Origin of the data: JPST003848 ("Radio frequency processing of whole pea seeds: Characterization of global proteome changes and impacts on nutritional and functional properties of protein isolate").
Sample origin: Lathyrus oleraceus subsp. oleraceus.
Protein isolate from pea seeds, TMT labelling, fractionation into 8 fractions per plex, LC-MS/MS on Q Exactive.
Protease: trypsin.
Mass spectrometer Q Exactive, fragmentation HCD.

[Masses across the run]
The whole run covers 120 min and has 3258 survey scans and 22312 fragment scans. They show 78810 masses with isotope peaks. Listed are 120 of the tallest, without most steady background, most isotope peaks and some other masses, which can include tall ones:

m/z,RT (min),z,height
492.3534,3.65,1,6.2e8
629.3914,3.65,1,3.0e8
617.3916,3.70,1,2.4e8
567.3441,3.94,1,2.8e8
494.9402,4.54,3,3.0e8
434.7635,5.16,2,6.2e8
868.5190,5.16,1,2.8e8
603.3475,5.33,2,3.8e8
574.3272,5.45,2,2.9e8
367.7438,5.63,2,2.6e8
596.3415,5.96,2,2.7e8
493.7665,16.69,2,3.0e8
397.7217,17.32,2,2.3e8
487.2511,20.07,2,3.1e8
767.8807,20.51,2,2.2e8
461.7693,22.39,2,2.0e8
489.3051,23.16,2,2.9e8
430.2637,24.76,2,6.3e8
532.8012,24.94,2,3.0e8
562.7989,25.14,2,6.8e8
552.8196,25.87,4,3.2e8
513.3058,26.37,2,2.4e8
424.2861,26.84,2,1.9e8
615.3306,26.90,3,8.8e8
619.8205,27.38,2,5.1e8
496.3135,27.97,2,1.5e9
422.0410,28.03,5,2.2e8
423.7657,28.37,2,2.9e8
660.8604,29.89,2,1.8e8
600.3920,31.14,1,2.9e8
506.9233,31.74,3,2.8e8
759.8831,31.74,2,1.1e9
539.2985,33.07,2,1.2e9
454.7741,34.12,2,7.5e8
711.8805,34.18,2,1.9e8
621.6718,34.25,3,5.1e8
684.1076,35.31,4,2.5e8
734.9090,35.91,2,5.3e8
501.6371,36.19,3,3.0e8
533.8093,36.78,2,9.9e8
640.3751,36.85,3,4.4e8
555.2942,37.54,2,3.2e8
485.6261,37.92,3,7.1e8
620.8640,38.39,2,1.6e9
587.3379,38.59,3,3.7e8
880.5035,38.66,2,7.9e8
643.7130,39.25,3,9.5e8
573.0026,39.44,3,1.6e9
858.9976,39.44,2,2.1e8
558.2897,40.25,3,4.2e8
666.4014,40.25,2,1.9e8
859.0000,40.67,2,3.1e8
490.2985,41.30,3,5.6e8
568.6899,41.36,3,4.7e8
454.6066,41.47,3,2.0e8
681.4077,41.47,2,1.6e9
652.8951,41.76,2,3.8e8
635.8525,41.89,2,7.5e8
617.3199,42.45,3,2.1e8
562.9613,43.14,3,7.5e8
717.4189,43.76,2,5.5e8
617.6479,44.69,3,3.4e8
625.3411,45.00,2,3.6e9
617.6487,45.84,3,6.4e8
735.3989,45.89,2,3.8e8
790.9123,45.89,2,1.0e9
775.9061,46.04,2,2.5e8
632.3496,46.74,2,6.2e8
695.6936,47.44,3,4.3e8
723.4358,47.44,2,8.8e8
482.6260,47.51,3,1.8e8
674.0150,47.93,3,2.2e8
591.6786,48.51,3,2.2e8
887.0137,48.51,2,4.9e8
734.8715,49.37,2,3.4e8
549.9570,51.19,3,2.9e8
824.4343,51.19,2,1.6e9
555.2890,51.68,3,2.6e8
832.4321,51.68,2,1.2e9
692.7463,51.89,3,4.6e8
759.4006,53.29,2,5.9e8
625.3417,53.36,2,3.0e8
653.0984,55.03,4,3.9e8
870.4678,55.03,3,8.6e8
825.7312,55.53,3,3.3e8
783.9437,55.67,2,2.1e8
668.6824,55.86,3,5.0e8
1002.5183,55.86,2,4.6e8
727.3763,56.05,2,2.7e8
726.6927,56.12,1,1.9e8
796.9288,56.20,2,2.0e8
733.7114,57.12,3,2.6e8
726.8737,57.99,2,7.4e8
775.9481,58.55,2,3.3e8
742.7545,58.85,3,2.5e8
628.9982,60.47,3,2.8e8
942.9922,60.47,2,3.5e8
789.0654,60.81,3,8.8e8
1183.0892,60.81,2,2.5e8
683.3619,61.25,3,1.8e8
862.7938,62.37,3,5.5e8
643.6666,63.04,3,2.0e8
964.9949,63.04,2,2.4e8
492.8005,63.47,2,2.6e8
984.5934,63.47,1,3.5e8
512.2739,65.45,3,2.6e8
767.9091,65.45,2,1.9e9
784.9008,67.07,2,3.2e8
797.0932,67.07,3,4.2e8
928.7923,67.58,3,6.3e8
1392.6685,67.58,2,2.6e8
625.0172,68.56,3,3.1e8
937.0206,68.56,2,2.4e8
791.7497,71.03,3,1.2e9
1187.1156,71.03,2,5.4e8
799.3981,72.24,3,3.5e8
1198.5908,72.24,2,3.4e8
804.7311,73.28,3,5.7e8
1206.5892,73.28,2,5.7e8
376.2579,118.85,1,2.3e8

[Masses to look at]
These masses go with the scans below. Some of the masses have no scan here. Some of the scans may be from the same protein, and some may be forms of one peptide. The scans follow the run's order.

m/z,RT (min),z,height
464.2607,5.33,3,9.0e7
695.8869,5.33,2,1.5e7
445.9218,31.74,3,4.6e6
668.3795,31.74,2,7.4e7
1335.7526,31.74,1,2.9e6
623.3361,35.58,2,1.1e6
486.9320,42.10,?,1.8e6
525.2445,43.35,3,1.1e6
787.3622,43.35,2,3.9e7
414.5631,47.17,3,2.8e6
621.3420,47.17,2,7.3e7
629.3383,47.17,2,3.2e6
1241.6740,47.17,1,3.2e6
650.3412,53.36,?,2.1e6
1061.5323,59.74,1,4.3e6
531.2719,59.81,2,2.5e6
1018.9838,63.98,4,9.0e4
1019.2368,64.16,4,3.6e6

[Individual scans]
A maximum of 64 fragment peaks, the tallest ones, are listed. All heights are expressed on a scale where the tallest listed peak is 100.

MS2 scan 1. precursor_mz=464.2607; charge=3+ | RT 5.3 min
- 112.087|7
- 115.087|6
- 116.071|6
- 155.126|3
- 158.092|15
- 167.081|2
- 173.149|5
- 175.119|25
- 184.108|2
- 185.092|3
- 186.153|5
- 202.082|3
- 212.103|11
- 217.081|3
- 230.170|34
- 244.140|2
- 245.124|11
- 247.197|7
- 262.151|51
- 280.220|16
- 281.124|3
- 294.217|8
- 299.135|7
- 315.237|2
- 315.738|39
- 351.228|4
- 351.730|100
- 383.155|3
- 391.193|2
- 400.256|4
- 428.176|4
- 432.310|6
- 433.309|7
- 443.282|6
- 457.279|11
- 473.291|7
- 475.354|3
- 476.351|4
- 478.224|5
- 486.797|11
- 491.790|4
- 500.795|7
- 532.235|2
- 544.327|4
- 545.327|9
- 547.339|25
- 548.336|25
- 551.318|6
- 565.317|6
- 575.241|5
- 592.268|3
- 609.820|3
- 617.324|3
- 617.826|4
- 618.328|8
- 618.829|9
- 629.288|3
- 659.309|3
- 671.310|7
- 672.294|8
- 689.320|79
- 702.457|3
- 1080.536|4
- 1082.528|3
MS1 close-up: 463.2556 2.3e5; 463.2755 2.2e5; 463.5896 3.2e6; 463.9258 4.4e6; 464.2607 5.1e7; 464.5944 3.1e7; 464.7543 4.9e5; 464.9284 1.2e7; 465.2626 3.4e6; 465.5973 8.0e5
Matched peaks:
mz,ion
175.119,y1 +R
262.151,y2 +S
391.193,y3 +E
478.224,y4 +S
592.268,y5 +N
689.320,y6 +P
294.217,b1²⁺ +[TMT6plex]-K[TMT6plex]
702.457,b2 +D
351.730,b2²⁺
400.256,b3²⁺ +P
457.279,b4²⁺ +N
500.795,b5²⁺ +S
565.317,b6²⁺ +E
158.092,y1-NH3
244.140,y2-H2O
245.124,y2-NH3
575.241,y5-NH3
671.310,y6-H2O
672.294,y6-NH3
491.790,b5-H2O²⁺
184.108,int PN-CO
202.082,int NS
212.103,int PN
217.081,int SE
281.124,int PNS-H2O
299.135,int PNS
428.176,int PNSE
112.087,imm. R-NH3
230.170,tag ion
Best candidate: [TMT6plex]-K[TMT6plex]DPNSESR [99%]
Source protein: Seed linoleate 9S-lipoxygenase-3 (LOX1.3, P09918)

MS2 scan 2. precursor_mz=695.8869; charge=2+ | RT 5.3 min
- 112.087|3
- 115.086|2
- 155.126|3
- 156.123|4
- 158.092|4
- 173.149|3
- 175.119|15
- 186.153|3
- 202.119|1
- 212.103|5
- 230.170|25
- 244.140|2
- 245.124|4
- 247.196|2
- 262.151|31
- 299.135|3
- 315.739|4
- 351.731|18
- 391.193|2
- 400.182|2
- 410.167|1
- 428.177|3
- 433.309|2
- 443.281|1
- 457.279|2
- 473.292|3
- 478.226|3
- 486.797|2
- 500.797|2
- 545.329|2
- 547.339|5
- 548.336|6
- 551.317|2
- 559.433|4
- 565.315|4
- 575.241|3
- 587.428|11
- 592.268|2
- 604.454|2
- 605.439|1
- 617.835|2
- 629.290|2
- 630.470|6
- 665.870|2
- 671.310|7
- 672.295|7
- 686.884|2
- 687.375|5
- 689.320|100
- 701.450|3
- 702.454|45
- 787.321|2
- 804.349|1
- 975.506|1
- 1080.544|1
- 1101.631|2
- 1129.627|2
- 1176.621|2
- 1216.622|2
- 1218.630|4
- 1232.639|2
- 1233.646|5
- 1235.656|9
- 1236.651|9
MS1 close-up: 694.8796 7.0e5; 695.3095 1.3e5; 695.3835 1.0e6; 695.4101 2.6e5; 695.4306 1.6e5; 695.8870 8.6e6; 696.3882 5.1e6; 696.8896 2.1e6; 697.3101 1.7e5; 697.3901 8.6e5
Same neutral mass as scan 1, at another charge and at about the same time. Shared peaks include scan 1's b5²⁺, b6²⁺, y1, y2, y3, y4, y5 and y6.
Matched peaks:
mz,ion
175.119,y1 +R
262.151,y2 +S
391.193,y3 +E
478.226,y4 +S
592.268,y5 +N
689.320,y6 +P
804.349,y7 +D
587.428,b1 +[TMT6plex]-K[TMT6plex]
702.454,b2 +D
457.279,b4²⁺ +PN
500.797,b5²⁺ +S
1129.627,b6 +E
565.315,b6²⁺
158.092,y1-NH3
244.140,y2-H2O
245.124,y2-NH3
575.241,y5-NH3
671.310,y6-H2O
672.295,y6-NH3
787.321,y7-NH3
559.433,a1
1101.631,a6
686.884,precursor-H2O²⁺
687.375,precursor-NH3²⁺
212.103,int PN
299.135,int PNS
428.177,int PNSE
112.087,imm. R-NH3
230.170,tag ion
Best candidate: [TMT6plex]-K[TMT6plex]DPNSESR [99%]
Source protein: Seed linoleate 9S-lipoxygenase-3 (LOX1.3, P09918)

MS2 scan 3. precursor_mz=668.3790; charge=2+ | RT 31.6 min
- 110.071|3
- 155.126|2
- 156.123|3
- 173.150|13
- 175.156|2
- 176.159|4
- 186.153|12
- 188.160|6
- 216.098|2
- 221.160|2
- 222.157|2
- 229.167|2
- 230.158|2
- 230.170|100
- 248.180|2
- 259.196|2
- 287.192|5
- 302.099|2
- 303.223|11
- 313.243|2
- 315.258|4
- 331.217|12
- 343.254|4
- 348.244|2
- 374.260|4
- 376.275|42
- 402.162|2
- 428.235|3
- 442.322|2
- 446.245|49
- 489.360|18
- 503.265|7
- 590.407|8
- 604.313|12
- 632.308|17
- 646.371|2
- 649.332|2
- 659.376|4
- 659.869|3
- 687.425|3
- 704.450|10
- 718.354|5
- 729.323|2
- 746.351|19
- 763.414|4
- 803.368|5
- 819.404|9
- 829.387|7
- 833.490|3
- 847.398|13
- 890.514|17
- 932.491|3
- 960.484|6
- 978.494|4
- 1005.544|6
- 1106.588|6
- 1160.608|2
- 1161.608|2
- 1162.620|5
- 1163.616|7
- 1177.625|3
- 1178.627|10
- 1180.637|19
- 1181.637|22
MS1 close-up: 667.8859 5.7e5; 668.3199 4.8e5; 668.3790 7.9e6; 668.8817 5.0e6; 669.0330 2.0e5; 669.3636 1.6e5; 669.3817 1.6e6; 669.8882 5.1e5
Matched peaks:
mz,ion
376.275,y1 +K[TMT6plex]
489.360,y2 +L
590.407,y3 +T
704.450,y4 +N
833.490,y5 +E
890.514,y6 +G
1005.544,y7 +D
331.217,b1 +[TMT6plex]-T
446.245,b2 +D
503.265,b3 +G
632.308,b4 +E
746.351,b5 +N
847.398,b6 +T
960.484,b7 +L
687.425,y4-NH3
428.235,b2-H2O
729.323,b5-NH3
829.387,b6-H2O
303.223,a1
604.313,a4
718.354,a5
819.404,a6
932.491,a7
659.376,precursor-H2O²⁺
659.869,precursor-NH3²⁺
216.098,int NT
302.099,int DGE
402.162,int GENT
230.170,tag ion
Best candidate: [TMT6plex]-TDGENTLK[TMT6plex] [99%]
Source protein: Seed linoleate 9S-lipoxygenase-3 (LOX1.3, P09918)

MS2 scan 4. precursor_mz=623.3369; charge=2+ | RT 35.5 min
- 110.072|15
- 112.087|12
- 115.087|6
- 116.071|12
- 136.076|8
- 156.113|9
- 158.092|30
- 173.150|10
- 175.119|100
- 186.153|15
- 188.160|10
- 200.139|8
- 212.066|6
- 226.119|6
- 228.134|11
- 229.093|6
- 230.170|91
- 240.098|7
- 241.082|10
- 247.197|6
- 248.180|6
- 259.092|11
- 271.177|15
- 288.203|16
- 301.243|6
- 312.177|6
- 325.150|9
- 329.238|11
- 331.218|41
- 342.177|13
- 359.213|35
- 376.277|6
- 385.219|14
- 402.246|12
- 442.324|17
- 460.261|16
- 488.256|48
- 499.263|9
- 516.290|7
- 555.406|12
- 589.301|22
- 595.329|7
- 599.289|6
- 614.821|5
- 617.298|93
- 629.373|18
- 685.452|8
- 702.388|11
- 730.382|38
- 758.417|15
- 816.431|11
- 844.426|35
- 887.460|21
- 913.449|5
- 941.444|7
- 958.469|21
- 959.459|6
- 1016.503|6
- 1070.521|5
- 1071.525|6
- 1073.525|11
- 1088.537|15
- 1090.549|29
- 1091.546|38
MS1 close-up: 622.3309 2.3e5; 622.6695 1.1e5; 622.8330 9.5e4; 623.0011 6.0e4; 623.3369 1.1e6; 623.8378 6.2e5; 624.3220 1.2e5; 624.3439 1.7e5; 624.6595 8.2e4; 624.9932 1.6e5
Matched peaks:
mz,ion
175.119,y1 +R
288.203,y2 +L
402.246,y3 +N
516.290,y4 +N
629.373,y5 +L
758.417,y6 +E
887.460,y7 +E
359.213,b1 +[TMT6plex]-E
488.256,b2 +E
617.298,b3 +E
730.382,b4 +L
844.426,b5 +N
958.469,b6 +N
158.092,y1-NH3
271.177,y2-NH3
385.219,y3-NH3
499.263,y4-NH3
599.289,b3-H2O
941.444,b6-NH3
331.218,a1
460.261,a2
589.301,a3
702.388,a4
816.431,a5
614.821,precursor-NH3²⁺
200.139,int LN-CO
228.134,int LN
229.093,int NN
241.082,int EE-H2O
259.092,int EE
342.177,int LNN
112.087,imm. R-NH3
230.170,tag ion
Best candidate: [TMT6plex]-EEELNNLR [99%]
Source protein: Seed linoleate 9S-lipoxygenase-3 (LOX1.3, P09918)

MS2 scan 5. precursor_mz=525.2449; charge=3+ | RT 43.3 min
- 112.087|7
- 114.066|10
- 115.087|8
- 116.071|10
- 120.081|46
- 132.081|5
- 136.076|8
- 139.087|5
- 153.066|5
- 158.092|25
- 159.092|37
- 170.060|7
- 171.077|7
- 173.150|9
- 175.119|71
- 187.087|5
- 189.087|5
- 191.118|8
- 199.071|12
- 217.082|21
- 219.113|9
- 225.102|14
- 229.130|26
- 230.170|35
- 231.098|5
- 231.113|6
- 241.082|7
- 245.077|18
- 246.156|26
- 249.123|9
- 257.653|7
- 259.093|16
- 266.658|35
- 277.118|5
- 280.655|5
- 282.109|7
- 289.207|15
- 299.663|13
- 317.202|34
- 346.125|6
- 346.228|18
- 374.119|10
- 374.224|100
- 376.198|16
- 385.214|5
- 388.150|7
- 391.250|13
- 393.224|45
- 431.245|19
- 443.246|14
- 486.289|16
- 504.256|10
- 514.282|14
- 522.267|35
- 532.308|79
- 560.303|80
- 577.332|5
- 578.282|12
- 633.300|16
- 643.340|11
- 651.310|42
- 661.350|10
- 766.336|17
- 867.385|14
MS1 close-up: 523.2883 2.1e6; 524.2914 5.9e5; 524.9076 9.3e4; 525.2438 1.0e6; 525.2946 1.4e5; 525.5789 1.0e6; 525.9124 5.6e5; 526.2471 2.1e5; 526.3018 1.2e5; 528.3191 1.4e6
Matched peaks:
mz,ion
175.119,y1 +R
246.156,y2 +A
393.224,y3 +F
522.267,y4 +E
651.310,y5 +E
766.336,y6 +D
867.385,y7 +T
317.202,b1 +[TMT6plex]-S
374.224,b2 +G
560.303,b3 +W
158.092,y1-NH3
229.130,y2-NH3
376.198,y3-NH3
504.256,y4-H2O
633.300,y5-H2O
643.340,b4-CH4SO
289.207,a1
346.228,a2
532.308,a3
189.087,int TD-CO
191.118,int FA-CO
199.071,int TD-H2O
217.082,int TD
219.113,int FA
231.098,int EE-CO
241.082,int EE-H2O
245.077,int DE
249.123,int EF-CO
259.093,int EE
277.118,int EF
346.125,int TDE
374.119,int DEE
112.087,imm. R-NH3
120.081,imm. F
159.092,imm. W
230.170,tag ion
Best candidate: [TMT6plex]-SGWM[Oxidation]TDEEFAR [99%]
Source protein: Seed linoleate 9S-lipoxygenase-3 (LOX1.3, P09918)

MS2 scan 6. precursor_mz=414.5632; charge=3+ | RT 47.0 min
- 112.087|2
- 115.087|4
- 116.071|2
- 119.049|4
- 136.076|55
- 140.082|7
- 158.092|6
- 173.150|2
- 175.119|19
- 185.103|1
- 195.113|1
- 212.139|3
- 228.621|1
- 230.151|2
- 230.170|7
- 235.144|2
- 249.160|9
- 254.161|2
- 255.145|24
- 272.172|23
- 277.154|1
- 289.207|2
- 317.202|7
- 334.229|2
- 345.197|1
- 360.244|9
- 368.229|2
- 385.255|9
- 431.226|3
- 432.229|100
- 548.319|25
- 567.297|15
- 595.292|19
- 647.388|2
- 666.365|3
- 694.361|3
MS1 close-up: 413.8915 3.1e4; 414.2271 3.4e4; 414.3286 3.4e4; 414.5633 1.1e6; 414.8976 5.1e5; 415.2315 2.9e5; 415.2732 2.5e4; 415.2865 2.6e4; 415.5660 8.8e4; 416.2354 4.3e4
Matched peaks:
mz,ion
175.119,y1 +R
272.172,y2 +P
385.255,y3 +L
548.319,y4 +Y
647.388,y5 +V
317.202,b1 +[TMT6plex]-S
432.229,b2 +D
595.292,b3 +Y
694.361,b4 +V
158.092,y1-NH3
254.161,y2-H2O
255.145,y2-NH3
368.229,y3-NH3
289.207,a1
567.297,a3
666.365,a4
249.160,int YL-CO
277.154,int YL
112.087,imm. R-NH3
136.076,imm. Y
230.170,tag ion
Best candidate: [TMT6plex]-SDYVYLPR [99%]
Source protein: Seed linoleate 9S-lipoxygenase-3 (LOX1.3, P09918)

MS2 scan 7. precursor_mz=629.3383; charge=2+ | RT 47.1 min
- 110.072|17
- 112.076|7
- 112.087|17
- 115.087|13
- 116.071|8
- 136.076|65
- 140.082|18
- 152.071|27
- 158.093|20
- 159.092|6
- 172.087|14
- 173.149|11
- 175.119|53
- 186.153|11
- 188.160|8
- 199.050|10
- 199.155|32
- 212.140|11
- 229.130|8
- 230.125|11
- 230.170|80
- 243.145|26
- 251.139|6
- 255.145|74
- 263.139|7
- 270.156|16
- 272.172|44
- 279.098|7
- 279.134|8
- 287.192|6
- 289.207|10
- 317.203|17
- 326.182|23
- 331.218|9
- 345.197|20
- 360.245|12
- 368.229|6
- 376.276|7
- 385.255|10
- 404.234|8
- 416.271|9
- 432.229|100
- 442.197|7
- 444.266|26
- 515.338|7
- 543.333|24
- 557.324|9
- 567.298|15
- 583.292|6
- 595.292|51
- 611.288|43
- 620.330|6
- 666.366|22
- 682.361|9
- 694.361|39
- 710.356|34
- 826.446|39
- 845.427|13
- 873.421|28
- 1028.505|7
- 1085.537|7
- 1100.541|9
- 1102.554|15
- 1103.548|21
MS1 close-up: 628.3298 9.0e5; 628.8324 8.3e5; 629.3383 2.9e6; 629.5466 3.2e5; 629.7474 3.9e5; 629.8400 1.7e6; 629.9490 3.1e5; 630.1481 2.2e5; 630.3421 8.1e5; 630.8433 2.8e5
Matched peaks: none
Best candidate: unidentified

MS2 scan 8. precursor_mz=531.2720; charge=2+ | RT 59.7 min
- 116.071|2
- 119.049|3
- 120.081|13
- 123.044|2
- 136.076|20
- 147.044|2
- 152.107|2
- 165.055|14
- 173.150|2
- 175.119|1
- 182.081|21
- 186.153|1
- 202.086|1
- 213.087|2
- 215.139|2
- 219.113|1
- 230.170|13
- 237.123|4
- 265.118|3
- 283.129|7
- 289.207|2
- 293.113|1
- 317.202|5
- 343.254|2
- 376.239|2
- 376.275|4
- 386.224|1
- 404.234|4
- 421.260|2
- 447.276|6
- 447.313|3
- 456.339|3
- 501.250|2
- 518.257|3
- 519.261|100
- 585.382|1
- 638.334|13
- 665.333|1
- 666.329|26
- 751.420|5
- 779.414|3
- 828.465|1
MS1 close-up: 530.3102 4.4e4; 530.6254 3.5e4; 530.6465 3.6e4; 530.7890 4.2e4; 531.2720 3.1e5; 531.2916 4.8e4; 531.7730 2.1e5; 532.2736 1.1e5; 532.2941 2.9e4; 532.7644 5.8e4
Matched peaks:
mz,ion
182.081,y1 +Y
283.129,y2 +T
317.202,b1 +[TMT6plex]-S
404.234,b2 +S
519.261,b3 +D
666.329,b4 +F
779.414,b5 +L
265.118,y2-H2O
386.224,b2-H2O
501.250,b3-H2O
289.207,a1
376.239,a2
638.334,a4
751.420,a5
215.139,int LT
120.081,imm. F
136.076,imm. Y
230.170,tag ion
Best candidate: [TMT6plex]-SSDFLTY [99%]
Source protein: Seed linoleate 9S-lipoxygenase-3 (LOX1.3, P09918)

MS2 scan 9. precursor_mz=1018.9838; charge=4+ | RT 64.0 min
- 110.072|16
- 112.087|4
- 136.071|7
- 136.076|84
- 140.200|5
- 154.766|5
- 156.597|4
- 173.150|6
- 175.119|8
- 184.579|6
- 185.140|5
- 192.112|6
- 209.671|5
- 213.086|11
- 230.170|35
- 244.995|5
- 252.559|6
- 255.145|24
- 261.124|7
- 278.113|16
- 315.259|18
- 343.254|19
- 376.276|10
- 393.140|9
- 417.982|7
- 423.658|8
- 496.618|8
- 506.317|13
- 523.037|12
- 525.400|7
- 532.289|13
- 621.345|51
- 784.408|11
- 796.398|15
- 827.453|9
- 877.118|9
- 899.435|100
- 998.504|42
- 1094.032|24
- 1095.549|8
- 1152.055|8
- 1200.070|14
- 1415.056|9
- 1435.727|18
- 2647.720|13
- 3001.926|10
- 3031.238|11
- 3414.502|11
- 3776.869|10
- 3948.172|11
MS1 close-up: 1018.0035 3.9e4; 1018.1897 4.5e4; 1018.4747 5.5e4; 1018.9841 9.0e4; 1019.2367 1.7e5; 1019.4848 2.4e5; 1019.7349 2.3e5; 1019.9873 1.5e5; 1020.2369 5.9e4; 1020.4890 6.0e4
Matched peaks:
mz,ion
175.119,y1 +R
532.289,y4 +PYP
796.398,y6 +TY
1435.727,y13
1094.032,y20²⁺
1200.070,y22²⁺ +PD
343.254,b1 +[TMT6plex]-I
506.317,b2 +Y
621.345,b3 +D
784.408,b4 +Y
899.435,b5 +D
998.504,b6 +V
255.145,y2-NH3
315.259,a1
213.086,int PD
261.124,int YP
278.113,int YN
393.140,int YND
110.072,imm. H
112.087,imm. R-NH3
136.076,imm. Y
230.170,tag ion
Best candidate: [TMT6plex]-IYDYDVYNDLGNPDSGENHARPVLGGSETYPYPR [90%]
Source protein: Seed linoleate 9S-lipoxygenase-3 (LOX1.3, P09918)

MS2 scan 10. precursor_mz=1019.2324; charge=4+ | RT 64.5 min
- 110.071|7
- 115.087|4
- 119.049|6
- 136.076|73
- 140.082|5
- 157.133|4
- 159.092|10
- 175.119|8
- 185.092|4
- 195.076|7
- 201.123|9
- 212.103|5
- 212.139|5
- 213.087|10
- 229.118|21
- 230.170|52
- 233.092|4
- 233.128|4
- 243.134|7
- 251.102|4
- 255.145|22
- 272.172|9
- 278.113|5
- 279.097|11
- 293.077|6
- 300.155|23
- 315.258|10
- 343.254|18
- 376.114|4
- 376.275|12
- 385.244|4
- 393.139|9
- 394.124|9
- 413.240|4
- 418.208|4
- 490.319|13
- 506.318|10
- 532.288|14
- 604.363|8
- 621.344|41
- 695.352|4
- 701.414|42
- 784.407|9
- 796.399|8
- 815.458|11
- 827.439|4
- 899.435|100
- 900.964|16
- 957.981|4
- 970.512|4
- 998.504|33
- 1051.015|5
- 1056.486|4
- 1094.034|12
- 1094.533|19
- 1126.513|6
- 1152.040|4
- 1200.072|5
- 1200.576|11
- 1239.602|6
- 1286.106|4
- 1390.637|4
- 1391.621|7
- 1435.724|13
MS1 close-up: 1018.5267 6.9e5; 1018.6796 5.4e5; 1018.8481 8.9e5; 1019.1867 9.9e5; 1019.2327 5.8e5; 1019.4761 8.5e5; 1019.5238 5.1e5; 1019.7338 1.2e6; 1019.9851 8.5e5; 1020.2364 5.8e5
Against scan 9, the neutral mass is about 0.99 Da heavier. The peaks in common include that scan's b3, b4, b5, b6, y1, y4, y6 and y13. Shifted by that mass, divided by the ion's charge: scan 9's y20²⁺ to 1094.533, y22²⁺ to 1200.576.
Matched peaks:
mz,ion
175.119,y1 +R
272.172,y2 +P
532.288,y4 +PY
695.352,y5 +Y
796.399,y6 +T
1126.513,y10
1239.602,y11 +L
1435.724,y13 +PV
957.981,y17²⁺
1051.015,y19²⁺ +GE
1094.533,y20²⁺ +S
1152.040,y21²⁺ +D
1200.576,y22²⁺ +P
1286.106,y24²⁺ +GN
343.254,b1 +[TMT6plex]-I
506.318,b2 +Y
621.344,b3 +D
784.407,b4 +Y
899.435,b5 +D
998.504,b6 +V
1390.637,b9 +YND
255.145,y2-NH3
418.208,y3-NH3
315.258,a1
970.512,a6
185.092,int PD-CO
201.123,int DL-CO
212.103,int NP
213.087,int PD
229.118,int DL
251.102,int YD-CO
278.113,int YN
279.097,int YD
393.139,int YND
394.124,int DYD
110.071,imm. H
136.076,imm. Y
230.170,tag ion
Best candidate: [TMT6plex]-IYDYDVYNDLGNPDSGEN[Deamidated]HARPVLGGSETYPYPR [65%]; else [TMT6plex]-IYDYDVYNDLGN[Deamidated]PDSGENHARPVLGGSETYPYPR [5%]; else [TMT6plex]-IYDYDVYN[Deamidated]DLGNPDSGENHARPVLGGSETYPYPR [5%]; else [TMT6plex]-IYDYDVYNDLGNPDSGENHAR[Deamidated]PVLGGSETYPYPR [5%]
Source protein: Seed linoleate 9S-lipoxygenase-3 (LOX1.3, P09918)

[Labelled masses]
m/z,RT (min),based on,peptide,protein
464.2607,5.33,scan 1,[TMT6plex]-K[TMT6plex]DPNSESR,LOX1.3
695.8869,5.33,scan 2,[TMT6plex]-K[TMT6plex]DPNSESR,LOX1.3
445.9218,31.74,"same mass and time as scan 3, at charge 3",[TMT6plex]-TDGENTLK[TMT6plex],LOX1.3
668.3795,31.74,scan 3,[TMT6plex]-TDGENTLK[TMT6plex],LOX1.3
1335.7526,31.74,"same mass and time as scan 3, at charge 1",[TMT6plex]-TDGENTLK[TMT6plex],LOX1.3
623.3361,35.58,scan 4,[TMT6plex]-EEELNNLR,LOX1.3
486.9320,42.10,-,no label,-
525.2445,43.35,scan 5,[TMT6plex]-SGWM[Oxidation]TDEEFAR,LOX1.3
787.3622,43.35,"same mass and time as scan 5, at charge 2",[TMT6plex]-SGWM[Oxidation]TDEEFAR,LOX1.3
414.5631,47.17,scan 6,[TMT6plex]-SDYVYLPR,LOX1.3
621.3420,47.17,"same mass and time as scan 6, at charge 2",[TMT6plex]-SDYVYLPR,LOX1.3
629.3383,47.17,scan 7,no label,-
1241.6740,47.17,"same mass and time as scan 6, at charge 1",[TMT6plex]-SDYVYLPR,LOX1.3
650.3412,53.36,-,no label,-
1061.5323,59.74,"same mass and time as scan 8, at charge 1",[TMT6plex]-SSDFLTY,LOX1.3
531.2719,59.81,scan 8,[TMT6plex]-SSDFLTY,LOX1.3
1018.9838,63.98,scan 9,[TMT6plex]-IYDYDVYNDLGNPDSGENHARPVLGGSETYPYPR,LOX1.3
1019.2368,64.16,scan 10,[TMT6plex]-IYDYDVYNDLGNPDSGEN[Deamidated]HARPVLGGSETYPYPR (site uncertain),LOX1.3

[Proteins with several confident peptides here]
- Scans 1, 2, 3, 4, 5, 6, 8, 9 and 10: 7 peptides of Seed linoleate 9S-lipoxygenase-3 (LOX1.3, P09918). These scans cover residues 184-191, 204-237, 248-263, 272-278, 341-348 and 360-370 of its 861 residues.